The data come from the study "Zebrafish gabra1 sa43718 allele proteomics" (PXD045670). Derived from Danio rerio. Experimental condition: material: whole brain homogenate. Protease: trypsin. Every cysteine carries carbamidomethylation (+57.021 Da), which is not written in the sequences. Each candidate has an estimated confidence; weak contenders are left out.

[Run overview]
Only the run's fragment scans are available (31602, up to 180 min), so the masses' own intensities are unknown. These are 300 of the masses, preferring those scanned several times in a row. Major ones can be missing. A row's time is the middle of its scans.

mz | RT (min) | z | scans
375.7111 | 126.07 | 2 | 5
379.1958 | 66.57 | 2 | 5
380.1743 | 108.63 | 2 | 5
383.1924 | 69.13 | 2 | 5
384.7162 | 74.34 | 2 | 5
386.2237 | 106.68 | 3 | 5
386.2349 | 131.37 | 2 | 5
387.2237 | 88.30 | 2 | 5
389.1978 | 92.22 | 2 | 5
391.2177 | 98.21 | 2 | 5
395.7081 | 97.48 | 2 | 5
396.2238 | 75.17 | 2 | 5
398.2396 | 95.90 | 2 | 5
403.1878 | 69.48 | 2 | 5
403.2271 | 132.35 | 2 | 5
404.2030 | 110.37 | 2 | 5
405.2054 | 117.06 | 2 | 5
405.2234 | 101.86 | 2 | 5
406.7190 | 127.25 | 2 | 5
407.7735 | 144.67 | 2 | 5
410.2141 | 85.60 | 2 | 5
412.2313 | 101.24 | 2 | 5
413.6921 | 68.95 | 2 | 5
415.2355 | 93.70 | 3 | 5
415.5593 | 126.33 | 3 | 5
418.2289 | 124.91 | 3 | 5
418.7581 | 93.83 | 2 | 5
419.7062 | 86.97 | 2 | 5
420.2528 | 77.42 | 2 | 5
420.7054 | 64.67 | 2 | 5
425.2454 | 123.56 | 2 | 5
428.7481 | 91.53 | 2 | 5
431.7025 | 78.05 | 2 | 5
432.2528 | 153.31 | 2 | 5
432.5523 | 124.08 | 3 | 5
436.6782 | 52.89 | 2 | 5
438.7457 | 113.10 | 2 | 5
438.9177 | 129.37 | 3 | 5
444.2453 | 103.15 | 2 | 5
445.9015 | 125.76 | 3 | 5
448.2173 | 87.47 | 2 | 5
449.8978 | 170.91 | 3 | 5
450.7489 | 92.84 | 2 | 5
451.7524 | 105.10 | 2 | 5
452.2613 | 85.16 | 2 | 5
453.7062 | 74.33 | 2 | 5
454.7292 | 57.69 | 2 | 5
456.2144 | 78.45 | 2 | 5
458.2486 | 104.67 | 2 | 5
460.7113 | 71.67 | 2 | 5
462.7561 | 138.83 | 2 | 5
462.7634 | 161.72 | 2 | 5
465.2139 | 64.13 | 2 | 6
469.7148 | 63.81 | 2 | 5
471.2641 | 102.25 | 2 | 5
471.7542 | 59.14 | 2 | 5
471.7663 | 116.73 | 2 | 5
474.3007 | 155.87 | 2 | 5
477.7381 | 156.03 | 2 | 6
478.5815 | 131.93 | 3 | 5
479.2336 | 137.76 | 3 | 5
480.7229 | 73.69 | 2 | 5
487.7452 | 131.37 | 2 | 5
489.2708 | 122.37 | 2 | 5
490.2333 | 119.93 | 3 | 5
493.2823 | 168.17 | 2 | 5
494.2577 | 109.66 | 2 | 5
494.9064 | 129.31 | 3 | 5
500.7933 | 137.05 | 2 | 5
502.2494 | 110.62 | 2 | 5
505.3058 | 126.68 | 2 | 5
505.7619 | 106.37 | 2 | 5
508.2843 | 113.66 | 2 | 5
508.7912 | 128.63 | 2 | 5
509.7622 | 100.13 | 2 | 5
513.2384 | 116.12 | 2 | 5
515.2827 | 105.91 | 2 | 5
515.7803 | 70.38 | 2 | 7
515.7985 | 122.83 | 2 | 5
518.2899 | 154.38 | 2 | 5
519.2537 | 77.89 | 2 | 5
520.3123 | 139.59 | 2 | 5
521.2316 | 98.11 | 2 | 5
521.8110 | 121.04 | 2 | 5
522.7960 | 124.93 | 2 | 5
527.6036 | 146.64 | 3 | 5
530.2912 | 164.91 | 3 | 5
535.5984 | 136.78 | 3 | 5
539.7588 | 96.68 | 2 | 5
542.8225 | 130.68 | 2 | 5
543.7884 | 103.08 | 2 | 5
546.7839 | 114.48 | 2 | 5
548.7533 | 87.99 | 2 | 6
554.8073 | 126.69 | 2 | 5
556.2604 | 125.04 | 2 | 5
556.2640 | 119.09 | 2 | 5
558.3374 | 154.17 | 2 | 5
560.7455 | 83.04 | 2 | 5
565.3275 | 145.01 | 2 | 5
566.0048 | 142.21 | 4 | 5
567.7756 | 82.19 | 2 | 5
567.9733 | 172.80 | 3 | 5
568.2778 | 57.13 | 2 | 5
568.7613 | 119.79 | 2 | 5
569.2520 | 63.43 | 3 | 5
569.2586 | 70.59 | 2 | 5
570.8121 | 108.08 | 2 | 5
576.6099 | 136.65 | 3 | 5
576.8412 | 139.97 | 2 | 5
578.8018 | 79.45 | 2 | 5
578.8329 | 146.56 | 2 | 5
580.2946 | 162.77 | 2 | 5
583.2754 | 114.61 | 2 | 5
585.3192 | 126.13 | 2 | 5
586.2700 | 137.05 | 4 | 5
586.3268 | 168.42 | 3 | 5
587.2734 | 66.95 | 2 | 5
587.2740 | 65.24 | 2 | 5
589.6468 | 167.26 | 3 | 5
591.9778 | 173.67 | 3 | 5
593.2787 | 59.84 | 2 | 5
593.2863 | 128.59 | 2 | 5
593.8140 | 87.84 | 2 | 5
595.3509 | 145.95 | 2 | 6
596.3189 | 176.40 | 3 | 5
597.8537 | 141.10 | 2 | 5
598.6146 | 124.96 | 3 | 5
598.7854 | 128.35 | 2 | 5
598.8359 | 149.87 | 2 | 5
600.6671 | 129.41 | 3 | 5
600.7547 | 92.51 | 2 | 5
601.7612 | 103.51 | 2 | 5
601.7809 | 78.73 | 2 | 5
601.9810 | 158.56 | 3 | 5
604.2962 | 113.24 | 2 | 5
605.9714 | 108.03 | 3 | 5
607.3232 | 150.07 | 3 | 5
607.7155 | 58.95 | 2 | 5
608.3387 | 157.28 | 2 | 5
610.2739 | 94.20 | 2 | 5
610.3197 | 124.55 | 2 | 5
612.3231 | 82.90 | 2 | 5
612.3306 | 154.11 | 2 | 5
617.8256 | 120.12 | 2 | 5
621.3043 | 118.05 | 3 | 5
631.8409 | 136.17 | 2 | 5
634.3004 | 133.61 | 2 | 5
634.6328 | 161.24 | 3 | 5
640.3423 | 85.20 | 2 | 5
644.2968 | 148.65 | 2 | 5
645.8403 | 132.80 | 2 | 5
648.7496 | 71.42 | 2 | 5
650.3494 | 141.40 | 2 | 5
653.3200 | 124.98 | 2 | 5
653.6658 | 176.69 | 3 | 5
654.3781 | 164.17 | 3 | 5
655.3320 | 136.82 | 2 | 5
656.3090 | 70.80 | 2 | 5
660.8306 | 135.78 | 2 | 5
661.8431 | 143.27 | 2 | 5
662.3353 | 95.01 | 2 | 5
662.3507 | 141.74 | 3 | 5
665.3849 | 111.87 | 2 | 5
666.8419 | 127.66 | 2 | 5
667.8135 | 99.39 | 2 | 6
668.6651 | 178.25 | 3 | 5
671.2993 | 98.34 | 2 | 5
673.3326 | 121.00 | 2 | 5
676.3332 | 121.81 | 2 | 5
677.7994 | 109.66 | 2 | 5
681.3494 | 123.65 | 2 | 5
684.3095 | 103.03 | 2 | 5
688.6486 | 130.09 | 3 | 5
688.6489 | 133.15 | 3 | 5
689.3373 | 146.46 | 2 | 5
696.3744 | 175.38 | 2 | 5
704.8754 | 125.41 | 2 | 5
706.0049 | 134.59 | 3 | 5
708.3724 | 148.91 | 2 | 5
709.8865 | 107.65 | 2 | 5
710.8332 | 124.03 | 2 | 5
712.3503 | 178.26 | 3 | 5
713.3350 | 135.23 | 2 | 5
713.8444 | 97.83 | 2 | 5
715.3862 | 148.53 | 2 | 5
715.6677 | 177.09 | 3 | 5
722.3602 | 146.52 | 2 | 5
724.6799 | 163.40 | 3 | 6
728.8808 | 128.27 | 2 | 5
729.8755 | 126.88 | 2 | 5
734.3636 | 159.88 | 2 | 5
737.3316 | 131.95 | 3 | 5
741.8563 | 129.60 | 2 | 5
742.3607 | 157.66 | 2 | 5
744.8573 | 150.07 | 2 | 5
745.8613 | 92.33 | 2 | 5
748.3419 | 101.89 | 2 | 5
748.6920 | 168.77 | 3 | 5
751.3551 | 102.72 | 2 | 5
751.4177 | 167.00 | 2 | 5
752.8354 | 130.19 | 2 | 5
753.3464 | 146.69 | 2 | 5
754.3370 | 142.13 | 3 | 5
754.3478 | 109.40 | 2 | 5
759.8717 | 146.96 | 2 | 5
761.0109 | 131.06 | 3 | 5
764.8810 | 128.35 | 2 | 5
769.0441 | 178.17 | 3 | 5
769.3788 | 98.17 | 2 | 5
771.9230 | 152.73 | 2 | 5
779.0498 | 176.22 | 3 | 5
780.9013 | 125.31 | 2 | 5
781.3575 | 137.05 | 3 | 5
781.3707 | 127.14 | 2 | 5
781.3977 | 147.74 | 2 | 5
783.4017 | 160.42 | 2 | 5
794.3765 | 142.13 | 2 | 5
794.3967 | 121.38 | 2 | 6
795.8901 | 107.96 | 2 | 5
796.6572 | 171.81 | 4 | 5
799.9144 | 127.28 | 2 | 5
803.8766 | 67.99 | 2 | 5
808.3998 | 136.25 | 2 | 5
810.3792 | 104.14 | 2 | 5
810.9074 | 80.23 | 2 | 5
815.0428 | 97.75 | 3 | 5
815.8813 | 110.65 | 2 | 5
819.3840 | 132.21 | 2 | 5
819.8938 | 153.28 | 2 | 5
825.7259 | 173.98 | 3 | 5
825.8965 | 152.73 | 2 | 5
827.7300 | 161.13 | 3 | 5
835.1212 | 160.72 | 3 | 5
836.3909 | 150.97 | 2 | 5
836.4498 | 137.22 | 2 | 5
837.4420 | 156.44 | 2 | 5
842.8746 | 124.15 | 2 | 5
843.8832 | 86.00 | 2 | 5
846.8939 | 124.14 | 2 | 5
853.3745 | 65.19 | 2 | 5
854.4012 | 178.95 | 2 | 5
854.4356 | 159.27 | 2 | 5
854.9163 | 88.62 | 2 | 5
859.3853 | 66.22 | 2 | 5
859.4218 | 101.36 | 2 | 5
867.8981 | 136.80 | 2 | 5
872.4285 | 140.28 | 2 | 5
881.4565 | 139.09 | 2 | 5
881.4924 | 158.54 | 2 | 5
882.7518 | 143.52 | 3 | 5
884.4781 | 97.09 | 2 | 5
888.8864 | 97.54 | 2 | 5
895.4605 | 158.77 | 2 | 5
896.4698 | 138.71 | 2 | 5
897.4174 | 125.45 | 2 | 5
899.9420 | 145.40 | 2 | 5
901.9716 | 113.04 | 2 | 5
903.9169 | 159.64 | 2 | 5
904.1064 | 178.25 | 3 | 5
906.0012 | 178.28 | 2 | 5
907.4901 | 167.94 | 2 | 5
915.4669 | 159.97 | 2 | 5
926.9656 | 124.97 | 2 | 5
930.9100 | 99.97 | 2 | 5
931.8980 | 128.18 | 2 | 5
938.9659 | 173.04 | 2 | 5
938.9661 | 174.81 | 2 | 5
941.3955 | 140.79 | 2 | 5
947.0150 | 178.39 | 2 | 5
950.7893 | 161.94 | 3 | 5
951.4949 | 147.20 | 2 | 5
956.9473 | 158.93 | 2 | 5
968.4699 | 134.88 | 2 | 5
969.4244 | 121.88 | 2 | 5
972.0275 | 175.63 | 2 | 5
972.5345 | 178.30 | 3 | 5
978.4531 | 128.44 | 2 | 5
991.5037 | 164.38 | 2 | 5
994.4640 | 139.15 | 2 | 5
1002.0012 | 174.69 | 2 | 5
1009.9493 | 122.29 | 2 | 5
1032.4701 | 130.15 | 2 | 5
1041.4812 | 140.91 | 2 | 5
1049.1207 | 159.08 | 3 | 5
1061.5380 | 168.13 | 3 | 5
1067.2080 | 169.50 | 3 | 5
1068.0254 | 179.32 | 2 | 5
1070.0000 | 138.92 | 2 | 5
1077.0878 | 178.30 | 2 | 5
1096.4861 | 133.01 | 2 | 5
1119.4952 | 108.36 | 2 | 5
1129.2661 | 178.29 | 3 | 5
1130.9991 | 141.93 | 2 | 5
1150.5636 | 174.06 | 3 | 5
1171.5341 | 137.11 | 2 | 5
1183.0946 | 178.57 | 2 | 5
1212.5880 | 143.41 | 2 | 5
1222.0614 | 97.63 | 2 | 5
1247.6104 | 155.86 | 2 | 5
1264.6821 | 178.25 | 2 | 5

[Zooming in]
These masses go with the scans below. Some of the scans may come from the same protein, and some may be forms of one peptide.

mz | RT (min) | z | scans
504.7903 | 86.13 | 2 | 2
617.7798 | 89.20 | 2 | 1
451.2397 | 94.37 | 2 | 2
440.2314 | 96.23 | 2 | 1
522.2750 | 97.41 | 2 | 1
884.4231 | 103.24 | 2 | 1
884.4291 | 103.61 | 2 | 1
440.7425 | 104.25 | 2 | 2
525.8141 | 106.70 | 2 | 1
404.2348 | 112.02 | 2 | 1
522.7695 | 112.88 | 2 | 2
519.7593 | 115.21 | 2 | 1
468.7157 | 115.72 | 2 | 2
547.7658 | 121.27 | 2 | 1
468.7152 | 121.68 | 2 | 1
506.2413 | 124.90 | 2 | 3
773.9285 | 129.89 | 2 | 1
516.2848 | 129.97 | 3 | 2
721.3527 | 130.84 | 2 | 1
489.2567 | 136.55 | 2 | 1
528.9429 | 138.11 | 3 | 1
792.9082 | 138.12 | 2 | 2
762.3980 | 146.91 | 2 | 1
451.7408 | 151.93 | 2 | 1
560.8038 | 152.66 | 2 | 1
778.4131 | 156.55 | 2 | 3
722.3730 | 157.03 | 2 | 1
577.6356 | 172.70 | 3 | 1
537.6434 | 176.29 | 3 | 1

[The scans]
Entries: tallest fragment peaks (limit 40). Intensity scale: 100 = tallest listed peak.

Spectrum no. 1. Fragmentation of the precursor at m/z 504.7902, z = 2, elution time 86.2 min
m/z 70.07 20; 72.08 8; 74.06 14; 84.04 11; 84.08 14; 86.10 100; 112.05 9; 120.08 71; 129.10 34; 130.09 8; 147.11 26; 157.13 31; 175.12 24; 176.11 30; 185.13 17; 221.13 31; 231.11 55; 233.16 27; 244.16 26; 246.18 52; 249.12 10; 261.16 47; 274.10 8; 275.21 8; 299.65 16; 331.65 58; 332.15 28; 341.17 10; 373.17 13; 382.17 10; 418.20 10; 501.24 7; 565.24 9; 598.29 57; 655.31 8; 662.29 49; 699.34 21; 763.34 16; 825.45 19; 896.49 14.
Annotated peaks:
mz,ion
84.08,immonium K-17
86.10,immonium L/I
129.10,y1-18
130.09,y1-17
147.11,y1
157.13,a2
185.13,b2
244.16,a3
274.10,internal ASD
275.21,y2
Peptide: IASDALYKK
Conf.: highly likely
Not ruled out: none
From: Nebulin isoform X1 (neb, A0AC58GGB3)

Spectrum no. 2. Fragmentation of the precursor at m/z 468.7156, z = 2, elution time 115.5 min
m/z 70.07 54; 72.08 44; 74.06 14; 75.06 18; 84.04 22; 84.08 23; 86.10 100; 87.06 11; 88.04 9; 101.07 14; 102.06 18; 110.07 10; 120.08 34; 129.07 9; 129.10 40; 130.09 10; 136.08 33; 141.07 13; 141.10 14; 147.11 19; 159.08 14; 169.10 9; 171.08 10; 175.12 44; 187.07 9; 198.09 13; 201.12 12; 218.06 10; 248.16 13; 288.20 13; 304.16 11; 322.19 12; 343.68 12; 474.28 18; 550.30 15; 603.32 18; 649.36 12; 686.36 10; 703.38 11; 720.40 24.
Annotated peaks:
mz,ion
84.04,immonium E-18
86.10,immonium L/I
88.04,immonium D
102.06,immonium E
159.08,a2
175.12,y1
187.07,b2
288.20,y2
474.28,y3
603.32,y4
686.36,y5-64
Peptide: ADM[Oxidation]EWIR
Conf.: about even
Not ruled out: ADM[Oxidation]EWLR (about even)
From: Nebulin isoform X1 (neb, A0AC58GGB3)

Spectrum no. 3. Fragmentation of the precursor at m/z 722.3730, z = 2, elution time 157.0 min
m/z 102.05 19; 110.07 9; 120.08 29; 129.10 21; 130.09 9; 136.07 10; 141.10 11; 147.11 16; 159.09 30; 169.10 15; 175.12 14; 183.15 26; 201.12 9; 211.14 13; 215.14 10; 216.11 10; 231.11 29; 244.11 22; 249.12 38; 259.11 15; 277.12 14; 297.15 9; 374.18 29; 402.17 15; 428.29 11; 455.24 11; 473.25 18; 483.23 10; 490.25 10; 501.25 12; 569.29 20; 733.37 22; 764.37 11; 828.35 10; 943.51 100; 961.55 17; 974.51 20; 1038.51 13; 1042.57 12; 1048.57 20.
Annotated peaks:
mz,ion
102.05,immonium E
129.10,y1-18
130.09,y1-17
147.11,y1
159.09,immonium W
374.18,a4
402.17,b4
473.25,a5
483.23,b5-18
490.25,y4
501.25,b5
569.29,internal PIGSVD
733.37,y7
943.51,y9
1042.57,y10
Peptide: GTGWVPIGSVDVEK
Conf.: highly likely
Not ruled out: none
From: Nebulin isoform X1 (neb, A0AC58GGB3)

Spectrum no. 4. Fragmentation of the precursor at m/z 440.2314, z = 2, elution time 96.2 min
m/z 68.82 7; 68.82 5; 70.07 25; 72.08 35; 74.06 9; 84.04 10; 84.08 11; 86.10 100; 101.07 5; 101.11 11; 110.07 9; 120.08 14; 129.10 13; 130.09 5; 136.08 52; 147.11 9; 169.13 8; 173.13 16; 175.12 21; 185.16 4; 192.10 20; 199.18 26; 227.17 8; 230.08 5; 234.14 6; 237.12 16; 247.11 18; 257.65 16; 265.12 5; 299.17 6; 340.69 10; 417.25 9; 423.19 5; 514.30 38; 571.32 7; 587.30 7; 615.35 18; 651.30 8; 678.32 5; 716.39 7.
Annotated peaks:
mz,ion
70.07,immonium P
74.06,immonium T
84.04,immonium E-18
86.10,immonium L/I
136.08,immonium Y
175.12,y1
237.12,a2
247.11,b2-18
257.65,y4^2
265.12,b2
299.17,y5-18^2
417.25,y3
514.30,y4
615.35,y5
716.39,y6
Peptide: YTTPIER
Conf.: almost certain
Not ruled out: none
From: Nebulin isoform X1 (neb, A0AC58GGB3)

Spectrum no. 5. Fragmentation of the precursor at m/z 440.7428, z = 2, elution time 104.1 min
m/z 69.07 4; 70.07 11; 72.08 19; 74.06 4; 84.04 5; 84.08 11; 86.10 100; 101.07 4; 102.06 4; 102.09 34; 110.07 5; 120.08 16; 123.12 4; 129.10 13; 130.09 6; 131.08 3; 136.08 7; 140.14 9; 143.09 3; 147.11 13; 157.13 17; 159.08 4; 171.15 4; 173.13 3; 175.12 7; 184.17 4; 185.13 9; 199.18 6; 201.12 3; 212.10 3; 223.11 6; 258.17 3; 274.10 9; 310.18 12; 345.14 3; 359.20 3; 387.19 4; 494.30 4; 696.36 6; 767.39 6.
Annotated peaks:
mz,ion
84.08,immonium K-17
86.10,immonium L/I
129.10,y1-18
130.09,y1-17
131.08,internal AS-28
136.08,immonium Y
147.11,y1
157.13,a2
159.08,internal AS
185.13,b2
274.10,internal ASD
310.18,y2
345.14,internal ASDA
387.19,b4
494.30,y4
696.36,y6
767.39,y7
Peptide: IASDALYK
Conf.: almost certain
Not ruled out: none
From: Nebulin isoform X1 (neb, A0AC58GGB3)

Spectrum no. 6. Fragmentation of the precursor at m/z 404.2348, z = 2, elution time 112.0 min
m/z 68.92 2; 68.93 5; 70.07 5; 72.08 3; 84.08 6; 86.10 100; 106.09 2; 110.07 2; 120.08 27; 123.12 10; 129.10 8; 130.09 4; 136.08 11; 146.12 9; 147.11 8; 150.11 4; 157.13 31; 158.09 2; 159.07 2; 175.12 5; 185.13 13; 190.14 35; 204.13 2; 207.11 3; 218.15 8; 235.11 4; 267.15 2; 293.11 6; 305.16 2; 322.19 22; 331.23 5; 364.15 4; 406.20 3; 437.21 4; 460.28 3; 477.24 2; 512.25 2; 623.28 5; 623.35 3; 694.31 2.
Annotated peaks:
mz,ion
84.08,immonium K-17
86.10,immonium L/I
129.10,y1-18
130.09,y1-17
136.08,immonium Y
147.11,y1
157.13,a2
185.13,b2
207.11,internal AY-28
218.15,y2
235.11,internal AY
293.11,internal YE
331.23,y3
364.15,internal AYE
406.20,internal YEL
460.28,y4
477.24,b4
Peptide: LAYELAK
Conf.: almost certain
Not ruled out: none
From: Nebulin isoform X1 (neb, A0AC58GGB3)

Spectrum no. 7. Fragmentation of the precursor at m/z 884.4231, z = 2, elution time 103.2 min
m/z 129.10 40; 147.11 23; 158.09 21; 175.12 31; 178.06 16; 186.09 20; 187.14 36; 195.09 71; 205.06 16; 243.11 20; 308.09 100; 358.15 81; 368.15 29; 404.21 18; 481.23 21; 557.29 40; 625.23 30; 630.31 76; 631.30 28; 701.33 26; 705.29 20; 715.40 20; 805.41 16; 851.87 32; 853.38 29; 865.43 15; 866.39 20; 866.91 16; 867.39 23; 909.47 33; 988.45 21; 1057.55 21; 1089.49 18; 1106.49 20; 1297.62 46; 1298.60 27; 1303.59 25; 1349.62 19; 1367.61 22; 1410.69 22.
Annotated peaks:
mz,ion
158.09,y1-17
175.12,y1
195.09,b2
358.15,b3
909.47,y8
1297.62,y12
1298.60,b12
1410.69,y13
Peptide: GHYIGSEDTPQLAHSR
Conf.: highly likely
Not ruled out: none
From: Nebulin isoform X1 (neb, A0AC58GGB3)

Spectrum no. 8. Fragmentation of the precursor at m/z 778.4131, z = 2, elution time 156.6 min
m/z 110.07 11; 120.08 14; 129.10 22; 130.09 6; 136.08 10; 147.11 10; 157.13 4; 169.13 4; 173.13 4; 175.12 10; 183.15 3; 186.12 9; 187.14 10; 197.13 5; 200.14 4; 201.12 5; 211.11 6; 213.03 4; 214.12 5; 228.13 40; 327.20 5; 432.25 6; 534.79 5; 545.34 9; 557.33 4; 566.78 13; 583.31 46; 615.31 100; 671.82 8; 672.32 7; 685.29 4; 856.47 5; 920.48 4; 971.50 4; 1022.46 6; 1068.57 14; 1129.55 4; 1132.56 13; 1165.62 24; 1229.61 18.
Annotated peaks:
mz,ion
169.13,internal VP-28
175.12,y1
186.12,internal NV-28
197.13,internal VP
200.14,a2
211.11,b2-17
214.12,internal NV
228.13,b2
327.20,b3
432.25,y4
534.79,y10-64^2
545.34,y5
566.78,y10^2
583.31,y11-64^2
615.31,y11^2
685.29,internal PPDM[Oxidation]LD
920.48,y8
1068.57,y10-64
1132.56,y10
1165.62,y11-64
1229.61,y11
Peptide: INVPPDM[Oxidation]LDIVSAR
Conf.: almost certain
Not ruled out: none
From: Nebulin isoform X1 (neb, A0AC58GGB3)

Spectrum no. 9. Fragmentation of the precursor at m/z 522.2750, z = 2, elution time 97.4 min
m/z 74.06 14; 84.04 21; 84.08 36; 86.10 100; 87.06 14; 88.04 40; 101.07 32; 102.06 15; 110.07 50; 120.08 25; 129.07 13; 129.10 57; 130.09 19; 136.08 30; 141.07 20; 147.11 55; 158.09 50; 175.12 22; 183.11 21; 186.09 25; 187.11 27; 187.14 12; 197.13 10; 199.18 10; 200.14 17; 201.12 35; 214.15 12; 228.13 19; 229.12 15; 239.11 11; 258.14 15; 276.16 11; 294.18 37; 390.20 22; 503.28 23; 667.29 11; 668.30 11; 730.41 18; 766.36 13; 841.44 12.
Annotated peaks:
mz,ion
84.04,immonium E-18
84.08,immonium K-17
86.10,immonium L/I
87.06,a1
101.07,immonium Q
102.06,immonium E
129.10,y1-18
130.09,y1-17
147.11,y1
158.09,a2
186.09,b2
258.14,y2-18
276.16,y2
390.20,y3
503.28,y4
730.41,y6
841.44,y7-17
Peptide: NAQNILNEK
Conf.: highly likely
Not ruled out: none
From: Nebulin isoform X1 (neb, A0AC58GGB3)

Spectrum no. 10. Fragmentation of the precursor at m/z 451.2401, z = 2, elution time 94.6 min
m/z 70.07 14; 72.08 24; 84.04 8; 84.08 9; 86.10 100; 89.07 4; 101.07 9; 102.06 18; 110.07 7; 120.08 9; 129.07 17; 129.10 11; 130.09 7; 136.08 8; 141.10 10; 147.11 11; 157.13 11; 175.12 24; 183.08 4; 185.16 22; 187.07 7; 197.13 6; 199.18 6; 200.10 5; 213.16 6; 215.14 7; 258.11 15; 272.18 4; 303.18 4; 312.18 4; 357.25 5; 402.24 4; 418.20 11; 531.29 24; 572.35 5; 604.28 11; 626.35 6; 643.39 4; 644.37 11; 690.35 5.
Annotated peaks:
mz,ion
84.04,immonium E-18
86.10,immonium L/I
101.07,a2
102.06,immonium E
129.07,b2
175.12,y1
187.07,internal GE
258.11,b3
418.20,y3
531.29,y4
644.37,y5
Peptide: AGEILNER
Conf.: highly likely
Not ruled out: none
From: Nebulin isoform X1 (neb, A0AC58GGB3)

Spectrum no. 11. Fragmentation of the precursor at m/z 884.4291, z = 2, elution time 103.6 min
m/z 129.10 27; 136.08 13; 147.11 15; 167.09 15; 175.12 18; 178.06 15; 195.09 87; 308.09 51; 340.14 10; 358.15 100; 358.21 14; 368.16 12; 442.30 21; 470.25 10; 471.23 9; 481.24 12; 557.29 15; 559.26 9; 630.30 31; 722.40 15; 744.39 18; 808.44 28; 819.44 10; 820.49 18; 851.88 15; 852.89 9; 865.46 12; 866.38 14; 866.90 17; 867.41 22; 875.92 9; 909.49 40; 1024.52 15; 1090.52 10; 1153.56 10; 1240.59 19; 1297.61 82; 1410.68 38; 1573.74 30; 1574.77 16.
The same precursor as scan 7 and at about the same time. The peaks in common include that scan's b2, b3, y1, y8, y12 and y13.
Annotated peaks:
mz,ion
136.08,immonium Y
167.09,a2
175.12,y1
195.09,b2
340.14,b3-18
358.15,b3
470.25,y4
471.23,b4
808.44,y7
909.49,y8
1024.52,y9
1153.56,y10
1240.59,y11
1297.61,y12
1410.68,y13
1573.74,y14
Peptide: GHYIGSEDTPQLAHSR
Conf.: almost certain
Not ruled out: none
From: Nebulin isoform X1 (neb, A0AC58GGB3)

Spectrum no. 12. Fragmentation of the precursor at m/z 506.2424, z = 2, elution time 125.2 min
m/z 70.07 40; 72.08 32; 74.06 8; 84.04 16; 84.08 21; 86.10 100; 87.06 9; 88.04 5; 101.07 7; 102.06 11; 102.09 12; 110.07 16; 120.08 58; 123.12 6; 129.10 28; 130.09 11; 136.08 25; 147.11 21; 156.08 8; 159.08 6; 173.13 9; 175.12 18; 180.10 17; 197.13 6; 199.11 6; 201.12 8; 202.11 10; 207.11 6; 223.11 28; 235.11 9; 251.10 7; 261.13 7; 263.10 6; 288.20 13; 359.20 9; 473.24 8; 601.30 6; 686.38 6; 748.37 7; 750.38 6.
Annotated peaks:
mz,ion
70.07,immonium P
84.04,immonium Q-17
87.06,immonium N
88.04,immonium D
101.07,immonium Q
120.08,immonium F
175.12,y1
235.11,a2
263.10,b2
359.20,y3
473.24,y4
601.30,y5
748.37,y6
Peptide: FDFQNPSR via the M+1 peak
Conf.: more likely than not
Not ruled out: none

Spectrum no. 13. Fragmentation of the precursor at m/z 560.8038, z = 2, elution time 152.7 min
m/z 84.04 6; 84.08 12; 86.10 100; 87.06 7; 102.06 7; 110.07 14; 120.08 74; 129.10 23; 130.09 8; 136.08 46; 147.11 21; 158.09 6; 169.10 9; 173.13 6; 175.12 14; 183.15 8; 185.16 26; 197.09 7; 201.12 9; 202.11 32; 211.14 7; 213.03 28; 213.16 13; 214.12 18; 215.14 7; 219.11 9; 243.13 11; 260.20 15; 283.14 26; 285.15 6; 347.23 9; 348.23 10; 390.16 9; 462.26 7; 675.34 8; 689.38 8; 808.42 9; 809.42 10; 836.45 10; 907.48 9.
Annotated peaks:
mz,ion
84.08,immonium K-17
86.10,immonium L/I
87.06,immonium N
120.08,immonium F
129.10,y1-18
130.09,y1-17
147.11,y1
173.13,internal LS-28
197.09,b2-17
201.12,internal LS
214.12,b2
219.11,internal AF
260.20,y2
285.15,b3
462.26,y4
689.38,y6
836.45,y7
907.48,y8
Peptide: VNAFNLSDLK
Conf.: almost certain
Not ruled out: none
From: Nebulin isoform X1 (neb, A0AC58GGB3)

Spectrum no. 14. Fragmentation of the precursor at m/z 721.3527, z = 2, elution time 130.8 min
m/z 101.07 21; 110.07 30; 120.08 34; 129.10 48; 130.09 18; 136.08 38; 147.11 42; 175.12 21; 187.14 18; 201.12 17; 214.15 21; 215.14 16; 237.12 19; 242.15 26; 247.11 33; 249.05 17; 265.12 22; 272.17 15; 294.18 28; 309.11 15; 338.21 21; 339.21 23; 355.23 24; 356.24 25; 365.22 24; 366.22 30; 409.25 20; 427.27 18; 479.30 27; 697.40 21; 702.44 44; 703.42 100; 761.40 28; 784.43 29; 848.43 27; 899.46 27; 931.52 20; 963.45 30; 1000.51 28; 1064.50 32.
Annotated peaks:
mz,ion
136.08,immonium Y
175.12,y1
237.12,a2
247.11,b2-18
265.12,b2
697.40,y7-64
761.40,y7
784.43,y8-64
848.43,y8
899.46,y9-64
963.45,y9
1000.51,y10-64
1064.50,y10
Peptide: YTLTDSPVM[Oxidation]ATAR
Conf.: almost certain
Not ruled out: none
From: Nebulin isoform X1 (neb, A0AC58GGB3)

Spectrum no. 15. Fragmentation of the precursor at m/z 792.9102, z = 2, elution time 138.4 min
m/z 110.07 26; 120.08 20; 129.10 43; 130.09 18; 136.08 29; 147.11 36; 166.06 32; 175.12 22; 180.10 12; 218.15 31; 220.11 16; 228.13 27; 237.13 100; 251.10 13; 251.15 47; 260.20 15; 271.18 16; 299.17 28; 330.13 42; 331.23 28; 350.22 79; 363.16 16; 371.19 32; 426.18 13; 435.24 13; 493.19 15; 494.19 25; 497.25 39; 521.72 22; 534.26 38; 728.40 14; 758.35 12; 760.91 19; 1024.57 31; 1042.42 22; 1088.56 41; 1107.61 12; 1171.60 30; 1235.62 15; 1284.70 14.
Annotated peaks:
mz,ion
110.07,immonium H
129.10,y1-18
130.09,y1-17
147.11,y1
218.15,y2
237.13,b2
251.15,internal HI
331.23,y3
350.22,b3
497.25,b4
521.72,b9^2
760.91,p-64^2
1042.42,b9
1088.56,y10
1171.60,y11-64
Peptide: VHIM[Oxidation]PDAM[Oxidation]DVILAK
Conf.: almost certain
Not ruled out: none
From: Nebulin isoform X1 (neb, A0AC58GGB3)

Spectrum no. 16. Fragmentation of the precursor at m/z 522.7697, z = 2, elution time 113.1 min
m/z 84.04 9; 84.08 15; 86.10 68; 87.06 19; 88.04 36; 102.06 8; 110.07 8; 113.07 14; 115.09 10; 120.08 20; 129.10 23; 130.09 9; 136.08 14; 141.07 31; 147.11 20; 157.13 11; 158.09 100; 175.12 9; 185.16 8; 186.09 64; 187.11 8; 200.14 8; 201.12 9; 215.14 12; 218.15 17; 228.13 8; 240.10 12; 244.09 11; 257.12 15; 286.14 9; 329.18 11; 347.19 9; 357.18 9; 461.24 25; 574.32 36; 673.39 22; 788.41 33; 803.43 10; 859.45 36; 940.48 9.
Annotated peaks:
mz,ion
84.04,immonium E-18
84.08,immonium K-17
86.10,immonium L/I
87.06,a1
88.04,immonium D
102.06,immonium E
129.10,y1-18
130.09,y1-17
147.11,y1
158.09,a2
186.09,b2
200.14,y2-18
201.12,y2-17
218.15,y2
228.13,internal LN
240.10,b3-17
244.09,internal NE
257.12,b3
286.14,internal ADV
329.18,y3-18
347.19,y3
357.18,internal LNE
461.24,y4
574.32,y5
673.39,y6
788.41,y7
859.45,y8
Peptide: NAADVLNEAK
Conf.: almost certain
Not ruled out: none
From: Nebulin isoform X1 (neb, A0AC58GGB3)

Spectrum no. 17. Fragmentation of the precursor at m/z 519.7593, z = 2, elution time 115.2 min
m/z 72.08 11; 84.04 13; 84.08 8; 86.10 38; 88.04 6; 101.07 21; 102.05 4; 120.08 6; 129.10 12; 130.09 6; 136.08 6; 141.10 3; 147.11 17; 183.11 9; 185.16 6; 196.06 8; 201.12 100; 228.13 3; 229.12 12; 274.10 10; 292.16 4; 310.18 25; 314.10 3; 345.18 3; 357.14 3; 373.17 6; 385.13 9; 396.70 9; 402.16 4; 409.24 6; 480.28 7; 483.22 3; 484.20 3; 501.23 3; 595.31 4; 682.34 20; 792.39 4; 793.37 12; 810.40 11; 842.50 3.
Annotated peaks:
mz,ion
72.08,immonium V
84.04,immonium Q-17
84.08,immonium K-17
86.10,immonium L/I
88.04,a1
101.07,immonium Q
129.10,y1-18
130.09,y1-17
136.08,immonium Y
147.11,y1
201.12,a2
229.12,b2
274.10,internal SDA
292.16,y2-18
310.18,y2
373.17,internal SDAV
396.70,y7-18^2
402.16,internal QSDA
409.24,y3
480.28,y4
595.31,y5
682.34,y6
792.39,y7-18
793.37,y7-17
810.40,y7
Peptide: DLQSDAVYK
Conf.: almost certain
Not ruled out: none
From: Nebulin isoform X1 (neb, A0AC58GGB3)

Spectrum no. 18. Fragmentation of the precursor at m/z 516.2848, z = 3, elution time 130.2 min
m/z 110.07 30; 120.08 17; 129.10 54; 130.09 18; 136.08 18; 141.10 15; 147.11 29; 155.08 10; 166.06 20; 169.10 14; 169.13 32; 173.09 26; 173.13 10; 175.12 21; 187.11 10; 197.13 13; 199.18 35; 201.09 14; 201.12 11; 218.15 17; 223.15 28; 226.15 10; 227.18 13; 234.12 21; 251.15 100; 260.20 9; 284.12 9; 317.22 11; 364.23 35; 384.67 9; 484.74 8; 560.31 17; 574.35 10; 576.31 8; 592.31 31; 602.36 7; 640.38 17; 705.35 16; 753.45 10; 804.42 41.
Annotated peaks:
mz,ion
110.07,immonium H
129.10,y1-18
130.09,y1-17
141.10,internal PA-28
147.11,y1
169.10,internal PA
201.12,y2-17
218.15,y2
223.15,a2
251.15,b2
284.12,internal PAD
317.22,y3
364.23,b3
560.31,y11-64^2
592.31,y11^2
640.38,y6
753.45,y7
Peptide: LHIPADM[Oxidation]ISHVVAK
Conf.: almost certain
Not ruled out: none
From: Nebulin isoform X1 (neb, A0AC58GGB3)

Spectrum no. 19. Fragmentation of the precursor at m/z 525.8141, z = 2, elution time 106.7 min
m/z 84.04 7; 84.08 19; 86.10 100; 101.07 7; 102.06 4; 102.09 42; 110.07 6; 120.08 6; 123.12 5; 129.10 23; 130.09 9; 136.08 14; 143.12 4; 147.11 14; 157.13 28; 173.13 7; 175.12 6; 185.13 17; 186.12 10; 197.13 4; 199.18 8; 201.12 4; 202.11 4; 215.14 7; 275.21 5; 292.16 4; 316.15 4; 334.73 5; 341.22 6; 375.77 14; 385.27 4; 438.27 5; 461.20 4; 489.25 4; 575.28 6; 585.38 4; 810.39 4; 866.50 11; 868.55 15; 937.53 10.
Annotated peaks:
mz,ion
84.08,immonium K-17
86.10,immonium L/I
129.10,y1-18
130.09,y1-17
136.08,immonium Y
147.11,y1
157.13,a2
185.13,b2
275.21,y2
292.16,internal YK
316.15,internal SDL
438.27,y3
866.50,y7
937.53,y8
Peptide: IASDLLYKK
Conf.: almost certain
Not ruled out: none
From: Nebulin isoform X1 (neb, A0AC58GGB3)

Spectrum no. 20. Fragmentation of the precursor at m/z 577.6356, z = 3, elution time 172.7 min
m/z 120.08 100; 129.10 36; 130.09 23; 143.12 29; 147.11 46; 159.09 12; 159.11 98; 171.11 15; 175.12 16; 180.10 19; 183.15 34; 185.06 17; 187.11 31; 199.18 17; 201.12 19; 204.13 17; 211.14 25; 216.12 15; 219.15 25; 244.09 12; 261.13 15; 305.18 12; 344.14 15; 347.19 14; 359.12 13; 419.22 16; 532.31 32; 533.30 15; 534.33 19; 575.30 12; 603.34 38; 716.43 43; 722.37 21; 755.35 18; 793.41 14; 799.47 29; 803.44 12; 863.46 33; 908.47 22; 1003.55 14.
Annotated peaks:
mz,ion
129.10,y1-18
130.09,y1-17
147.11,y1
159.11,a2
183.15,internal PL-28
187.11,b2
201.12,y2-17
211.14,internal PL
244.09,internal QD
261.13,internal LM[Oxidation]
305.18,y3
359.12,internal QDD
419.22,y4
532.31,y5
603.34,y6
716.43,y7
755.35,b7
799.47,y8-64
863.46,y8
Peptide: SVQDDPLLM[Oxidation]LALNSAK
Conf.: almost certain
Not ruled out: none
From: Nebulin isoform X1 (neb, A0AC58GGB3)

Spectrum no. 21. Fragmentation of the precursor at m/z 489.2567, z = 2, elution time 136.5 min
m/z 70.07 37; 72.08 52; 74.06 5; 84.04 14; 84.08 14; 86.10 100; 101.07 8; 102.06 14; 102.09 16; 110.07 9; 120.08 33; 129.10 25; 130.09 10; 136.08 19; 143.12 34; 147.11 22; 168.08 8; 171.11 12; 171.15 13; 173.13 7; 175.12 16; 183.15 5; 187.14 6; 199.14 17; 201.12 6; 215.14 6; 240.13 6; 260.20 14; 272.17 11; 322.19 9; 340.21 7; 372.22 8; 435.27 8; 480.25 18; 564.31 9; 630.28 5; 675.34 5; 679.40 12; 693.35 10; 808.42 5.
Annotated peaks:
mz,ion
72.08,immonium V
84.04,immonium E-18
86.10,immonium L/I
101.07,a1
102.06,immonium E
120.08,immonium F
168.08,b2-18
175.12,y1
322.19,y2
435.27,y3
480.25,p-18^2
564.31,y4
675.34,y5-18
693.35,y5
Peptide: QGVEEIFR
Conf.: almost certain
Not ruled out: none
From: Nebulin isoform X1 (neb, A0AC58GGB3)

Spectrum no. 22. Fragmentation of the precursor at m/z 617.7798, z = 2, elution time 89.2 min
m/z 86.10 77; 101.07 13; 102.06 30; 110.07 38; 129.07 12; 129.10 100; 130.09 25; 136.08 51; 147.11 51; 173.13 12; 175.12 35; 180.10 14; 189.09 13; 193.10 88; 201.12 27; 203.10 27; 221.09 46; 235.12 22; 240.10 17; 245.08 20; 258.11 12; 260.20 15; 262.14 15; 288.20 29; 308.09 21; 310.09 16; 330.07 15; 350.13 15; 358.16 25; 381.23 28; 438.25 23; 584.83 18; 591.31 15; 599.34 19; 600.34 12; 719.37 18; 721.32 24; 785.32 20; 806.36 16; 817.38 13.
Annotated peaks:
mz,ion
101.07,a1
102.06,immonium E
110.07,immonium H
129.10,y1-18
130.09,y1-17
136.08,immonium Y
147.11,y1
262.14,y2
806.36,y7
Peptide: QYHSAWEADK
Conf.: highly likely
Not ruled out: none
From: Nebulin isoform X1 (neb, A0AC58GGB3)

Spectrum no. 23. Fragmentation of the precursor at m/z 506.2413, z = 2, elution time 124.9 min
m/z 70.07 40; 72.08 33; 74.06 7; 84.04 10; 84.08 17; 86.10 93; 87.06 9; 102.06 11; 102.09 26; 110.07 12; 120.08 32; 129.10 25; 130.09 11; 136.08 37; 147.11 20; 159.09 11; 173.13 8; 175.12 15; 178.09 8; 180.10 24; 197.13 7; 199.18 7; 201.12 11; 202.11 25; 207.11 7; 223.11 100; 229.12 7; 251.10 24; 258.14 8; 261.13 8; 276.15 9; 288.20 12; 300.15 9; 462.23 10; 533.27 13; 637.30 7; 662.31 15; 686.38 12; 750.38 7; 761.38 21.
Annotated peaks:
mz,ion
72.08,immonium V
84.04,immonium E-18
84.08,immonium K-17
102.06,immonium E
129.10,y1-18
130.09,y1-17
136.08,immonium Y
147.11,y1
159.09,immonium W
201.12,internal VE-28
223.11,a2
229.12,internal VE
251.10,b2
258.14,y2-18
276.15,y2
300.15,internal VEA
462.23,y3
533.27,y4
662.31,y5
761.38,y6
Peptide: SYVEAWEK
Conf.: almost certain
Not ruled out: none
From: Nebulin isoform X1 (neb, A0AC58GGB3)

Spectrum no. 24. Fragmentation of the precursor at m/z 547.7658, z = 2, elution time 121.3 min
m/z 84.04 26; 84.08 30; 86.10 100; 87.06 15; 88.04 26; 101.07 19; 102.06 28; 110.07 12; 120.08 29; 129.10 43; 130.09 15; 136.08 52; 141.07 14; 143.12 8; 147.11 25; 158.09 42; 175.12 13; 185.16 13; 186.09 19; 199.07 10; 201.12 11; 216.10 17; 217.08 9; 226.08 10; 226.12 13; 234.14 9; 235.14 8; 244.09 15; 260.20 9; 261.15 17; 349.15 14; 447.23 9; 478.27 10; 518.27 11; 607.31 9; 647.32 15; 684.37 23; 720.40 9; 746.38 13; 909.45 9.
Annotated peaks:
mz,ion
84.04,immonium E-18
84.08,immonium K-17
87.06,a1
102.06,immonium E
129.10,y1-18
130.09,y1-17
136.08,immonium Y
147.11,y1
158.09,a2
186.09,b2
261.15,y2
349.15,b3
447.23,y3
518.27,y4
647.32,y5
746.38,y6
909.45,y7
Peptide: NAYVEAWNK
Conf.: almost certain
Not ruled out: none
From: Nebulin isoform X1 (neb, A0AC58GGB3)

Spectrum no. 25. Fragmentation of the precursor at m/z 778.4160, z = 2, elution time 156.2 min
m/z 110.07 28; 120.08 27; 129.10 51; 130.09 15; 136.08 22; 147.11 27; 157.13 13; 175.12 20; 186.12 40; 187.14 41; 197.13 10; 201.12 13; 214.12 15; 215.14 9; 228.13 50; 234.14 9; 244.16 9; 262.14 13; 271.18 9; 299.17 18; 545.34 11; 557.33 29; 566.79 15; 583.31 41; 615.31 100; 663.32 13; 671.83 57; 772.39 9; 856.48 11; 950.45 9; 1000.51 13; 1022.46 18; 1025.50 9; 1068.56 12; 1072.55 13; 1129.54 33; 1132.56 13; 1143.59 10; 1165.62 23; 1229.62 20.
The same precursor as scan 8 and at about the same time. Recurring here: that scan's b2, y1, y5, y10, y10^2, y11 and y11^2.
Annotated peaks:
mz,ion
175.12,y1
228.13,b2
545.34,y5
566.79,y10^2
583.31,y11-64^2
615.31,y11^2
1068.56,y10-64
1132.56,y10
1165.62,y11-64
1229.62,y11
Peptide: INVPPDM[Oxidation]LDIVSAR
Conf.: highly likely
Not ruled out: none
From: Nebulin isoform X1 (neb, A0AC58GGB3)

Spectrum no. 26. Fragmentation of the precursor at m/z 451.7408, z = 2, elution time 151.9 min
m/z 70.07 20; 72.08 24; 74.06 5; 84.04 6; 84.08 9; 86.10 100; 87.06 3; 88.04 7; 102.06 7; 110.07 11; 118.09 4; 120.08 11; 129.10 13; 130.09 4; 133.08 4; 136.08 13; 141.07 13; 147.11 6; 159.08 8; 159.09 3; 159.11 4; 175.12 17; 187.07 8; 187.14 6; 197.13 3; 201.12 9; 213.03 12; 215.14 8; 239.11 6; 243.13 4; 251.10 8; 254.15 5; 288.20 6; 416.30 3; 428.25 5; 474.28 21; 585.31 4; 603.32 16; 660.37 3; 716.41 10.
Annotated peaks:
mz,ion
84.04,immonium E-18
86.10,immonium L/I
88.04,immonium D
102.06,immonium E
159.08,a2
159.09,immonium W
175.12,y1
187.07,b2
215.14,internal LE-28
243.13,internal LE
288.20,y2
474.28,y3
585.31,y4-18
603.32,y4
716.41,y5
Peptide: ADLEWIR
Conf.: about even
Not ruled out: ADLEWLR (about even)
From: Nebulin isoform X1 (neb, A0AC58GGB3)

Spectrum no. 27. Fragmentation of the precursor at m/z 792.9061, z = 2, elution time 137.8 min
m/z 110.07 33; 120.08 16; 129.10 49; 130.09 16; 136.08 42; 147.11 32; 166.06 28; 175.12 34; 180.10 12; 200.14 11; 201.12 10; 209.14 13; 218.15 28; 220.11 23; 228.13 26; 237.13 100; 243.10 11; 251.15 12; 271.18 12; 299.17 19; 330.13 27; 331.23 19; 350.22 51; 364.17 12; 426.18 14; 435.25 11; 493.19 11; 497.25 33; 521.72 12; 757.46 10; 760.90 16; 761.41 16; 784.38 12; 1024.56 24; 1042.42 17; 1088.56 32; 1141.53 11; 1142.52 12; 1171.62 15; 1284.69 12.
The same precursor as scan 15. Recurring here: scan 15's b3, b4, b9, b9^2, y1, y2, y3 and y10.
Annotated peaks:
mz,ion
110.07,immonium H
129.10,y1-18
130.09,y1-17
147.11,y1
200.14,y2-18
201.12,y2-17
209.14,a2
218.15,y2
237.13,b2
251.15,internal HI
331.23,y3
350.22,b3
497.25,b4
521.72,b9^2
760.90,p-64^2
1024.56,y10-64
1042.42,b9
1088.56,y10
1284.69,y12-64
Peptide: VHIM[Oxidation]PDAM[Oxidation]DVILAK
Conf.: highly likely
Not ruled out: none
From: Nebulin isoform X1 (neb, A0AC58GGB3)

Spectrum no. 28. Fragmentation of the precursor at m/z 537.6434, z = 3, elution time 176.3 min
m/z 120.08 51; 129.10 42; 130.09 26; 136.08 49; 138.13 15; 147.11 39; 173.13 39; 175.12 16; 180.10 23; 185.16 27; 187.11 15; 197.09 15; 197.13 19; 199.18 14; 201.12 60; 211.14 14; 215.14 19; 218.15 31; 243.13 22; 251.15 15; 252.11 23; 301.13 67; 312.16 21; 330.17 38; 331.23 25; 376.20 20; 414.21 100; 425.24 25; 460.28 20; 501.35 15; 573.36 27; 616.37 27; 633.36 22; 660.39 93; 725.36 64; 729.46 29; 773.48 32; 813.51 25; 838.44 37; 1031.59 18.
Annotated peaks:
mz,ion
129.10,y1-18
130.09,y1-17
136.08,immonium Y
147.11,y1
197.13,internal PV
201.12,y2-17
211.14,internal LP
215.14,internal LE-28
218.15,y2
243.13,internal LE
251.15,internal HL
301.13,b2
312.16,internal PVD
330.17,internal SLE
331.23,y3
414.21,b3
425.24,internal LPVD
460.28,y4
573.36,y5
660.39,y6
725.36,b6
773.48,y7
838.44,b7
Peptide: YHLPVDLLSLELAK
Conf.: almost certain
Not ruled out: none
From: Nebulin isoform X1 (neb, A0AC58GGB3)

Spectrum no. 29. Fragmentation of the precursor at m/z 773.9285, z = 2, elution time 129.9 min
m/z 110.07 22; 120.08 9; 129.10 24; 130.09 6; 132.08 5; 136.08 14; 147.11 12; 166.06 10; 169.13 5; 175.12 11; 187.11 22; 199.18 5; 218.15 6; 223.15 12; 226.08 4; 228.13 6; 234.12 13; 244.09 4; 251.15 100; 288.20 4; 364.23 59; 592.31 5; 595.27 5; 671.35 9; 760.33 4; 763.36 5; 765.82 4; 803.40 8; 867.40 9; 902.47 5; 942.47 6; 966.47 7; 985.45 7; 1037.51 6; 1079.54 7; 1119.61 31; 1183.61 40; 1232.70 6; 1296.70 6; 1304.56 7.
Same neutral mass as scan 18, at another charge and at about the same time. Recurring here: that scan's b2, b3, y1, y2 and y11^2.
Annotated peaks:
mz,ion
110.07,immonium H
129.10,y1-18
130.09,y1-17
147.11,y1
218.15,y2
223.15,a2
251.15,b2
364.23,b3
592.31,y11^2
1119.61,y11-64
1183.61,y11
1232.70,y12-64
1296.70,y12
Peptide: LHIPADM[Oxidation]ISHVVAK
Conf.: highly likely
Not ruled out: none
From: Nebulin isoform X1 (neb, A0AC58GGB3)

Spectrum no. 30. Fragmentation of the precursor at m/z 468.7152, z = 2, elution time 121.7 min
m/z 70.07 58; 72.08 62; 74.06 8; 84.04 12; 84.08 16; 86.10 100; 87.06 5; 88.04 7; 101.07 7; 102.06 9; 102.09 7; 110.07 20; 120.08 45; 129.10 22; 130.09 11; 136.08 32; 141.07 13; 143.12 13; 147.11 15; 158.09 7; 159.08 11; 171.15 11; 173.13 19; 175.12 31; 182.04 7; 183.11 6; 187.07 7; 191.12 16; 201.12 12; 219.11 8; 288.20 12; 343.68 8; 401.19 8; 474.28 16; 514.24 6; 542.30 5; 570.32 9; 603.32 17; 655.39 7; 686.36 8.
Annotated peaks:
mz,ion
84.04,immonium E-18
86.10,immonium L/I
88.04,immonium D
102.06,immonium E
158.09,y1-17
159.08,a2
175.12,y1
187.07,b2
288.20,y2
474.28,y3
603.32,y4
686.36,y5-64
Peptide: ADM[Oxidation]EWIR
Conf.: about even
Not ruled out: ADM[Oxidation]EWLR (about even)
From: Nebulin isoform X1 (neb, A0AC58GGB3)

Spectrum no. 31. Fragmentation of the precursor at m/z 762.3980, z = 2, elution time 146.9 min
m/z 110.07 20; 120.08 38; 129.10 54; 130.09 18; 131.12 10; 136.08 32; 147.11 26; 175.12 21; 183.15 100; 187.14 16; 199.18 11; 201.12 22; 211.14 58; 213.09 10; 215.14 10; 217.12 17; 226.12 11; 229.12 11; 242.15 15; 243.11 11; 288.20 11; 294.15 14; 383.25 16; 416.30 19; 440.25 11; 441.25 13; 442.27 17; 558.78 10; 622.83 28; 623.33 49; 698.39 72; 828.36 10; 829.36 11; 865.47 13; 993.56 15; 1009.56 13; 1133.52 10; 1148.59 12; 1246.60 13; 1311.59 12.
Annotated peaks:
mz,ion
136.08,immonium Y
175.12,y1
865.47,y7
Peptide: KCQEILSDVLYR
Conf.: about even
Not ruled out: none
From: Nebulin isoform X1 (neb, A0AC58GGB3), if the peptide is right

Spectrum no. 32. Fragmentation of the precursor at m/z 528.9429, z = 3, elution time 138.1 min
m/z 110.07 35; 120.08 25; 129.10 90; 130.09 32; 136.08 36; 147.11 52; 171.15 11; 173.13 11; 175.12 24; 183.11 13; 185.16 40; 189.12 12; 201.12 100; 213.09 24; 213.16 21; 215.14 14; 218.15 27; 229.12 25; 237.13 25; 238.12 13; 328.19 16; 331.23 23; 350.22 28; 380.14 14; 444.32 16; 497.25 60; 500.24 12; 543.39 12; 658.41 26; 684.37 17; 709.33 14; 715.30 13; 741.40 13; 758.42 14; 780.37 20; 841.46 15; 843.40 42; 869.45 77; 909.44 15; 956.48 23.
The same neutral mass as scan 15, at another charge and at about the same time. Shared peaks include that scan's b2, b3, b4, y1, y2 and y3.
Annotated peaks:
mz,ion
110.07,immonium H
129.10,y1-18
130.09,y1-17
147.11,y1
185.16,internal VI-28
201.12,y2-17
213.09,internal PD
213.16,internal VI
218.15,y2
237.13,b2
328.19,internal DVI
331.23,y3
350.22,b3
444.32,y4
497.25,b4
543.39,y5
658.41,y6
709.33,b6
780.37,b7
Peptide: VHIM[Oxidation]PDAM[Oxidation]DVILAK
Conf.: almost certain
Not ruled out: none
From: Nebulin isoform X1 (neb, A0AC58GGB3)

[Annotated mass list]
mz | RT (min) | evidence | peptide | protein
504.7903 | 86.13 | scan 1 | IASDALYKK | neb
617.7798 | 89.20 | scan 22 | QYHSAWEADK | neb
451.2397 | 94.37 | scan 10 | AGEILNER | neb
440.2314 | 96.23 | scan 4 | YTTPIER | neb
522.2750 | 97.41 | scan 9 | NAQNILNEK | neb
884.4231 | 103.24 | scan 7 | GHYIGSEDTPQLAHSR | neb
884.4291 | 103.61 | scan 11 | GHYIGSEDTPQLAHSR | neb
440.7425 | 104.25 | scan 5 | IASDALYK | neb
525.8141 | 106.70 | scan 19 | IASDLLYKK | neb
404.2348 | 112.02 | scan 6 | LAYELAK | neb
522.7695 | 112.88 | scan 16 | NAADVLNEAK | neb
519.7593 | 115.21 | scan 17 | DLQSDAVYK | neb
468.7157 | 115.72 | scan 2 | ADM[Oxidation]EWIR (I or L uncertain) | neb
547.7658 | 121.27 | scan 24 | NAYVEAWNK | neb
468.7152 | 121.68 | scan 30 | ADM[Oxidation]EWIR (I or L uncertain) | neb
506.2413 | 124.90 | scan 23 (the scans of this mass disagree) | SYVEAWEK | neb
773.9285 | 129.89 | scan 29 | LHIPADM[Oxidation]ISHVVAK | neb
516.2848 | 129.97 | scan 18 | LHIPADM[Oxidation]ISHVVAK | neb
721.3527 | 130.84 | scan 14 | YTLTDSPVM[Oxidation]ATAR | neb
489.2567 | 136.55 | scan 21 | QGVEEIFR | neb
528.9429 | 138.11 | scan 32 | VHIM[Oxidation]PDAM[Oxidation]DVILAK | neb
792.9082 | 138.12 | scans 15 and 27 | VHIM[Oxidation]PDAM[Oxidation]DVILAK | neb
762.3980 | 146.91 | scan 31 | KCQEILSDVLYR (uncertain) | neb, if the peptide is right
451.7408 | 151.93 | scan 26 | ADLEWIR (I or L uncertain) | neb
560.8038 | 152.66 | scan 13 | VNAFNLSDLK | neb
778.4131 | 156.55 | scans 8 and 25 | INVPPDM[Oxidation]LDIVSAR | neb
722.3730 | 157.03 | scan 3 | GTGWVPIGSVDVEK | neb
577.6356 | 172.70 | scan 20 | SVQDDPLLM[Oxidation]LALNSAK | neb
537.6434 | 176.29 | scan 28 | YHLPVDLLSLELAK | neb

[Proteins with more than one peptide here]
- Scans 1, 2, 3, 4, 5, 6, 7, 8, 9, 10, 11, 13, 14, 15, 16, 17, 18, 19, 20, 21, 22, 23, 24, 25, 26, 27, 28, 29, 30 and 32: 24 peptides of Nebulin isoform X1 (neb, A0AC58GGB3). These scans cover residues 2052-2076, 2219-2232, 2245-2251, 2376-2384, 2693-2700, 3057-3070, 3179-3188, 3217-3224, 3357-3377, 3381-3388, 3421-3429, 3526-3534, 3600-3606, 3623-3631, 3885-3891, 3899-3908, 3920-3932, 4143-4152, 4162-4177, 4272-4285 and 4517-4530 of its 6327 residues. Scan 31 may belong here too.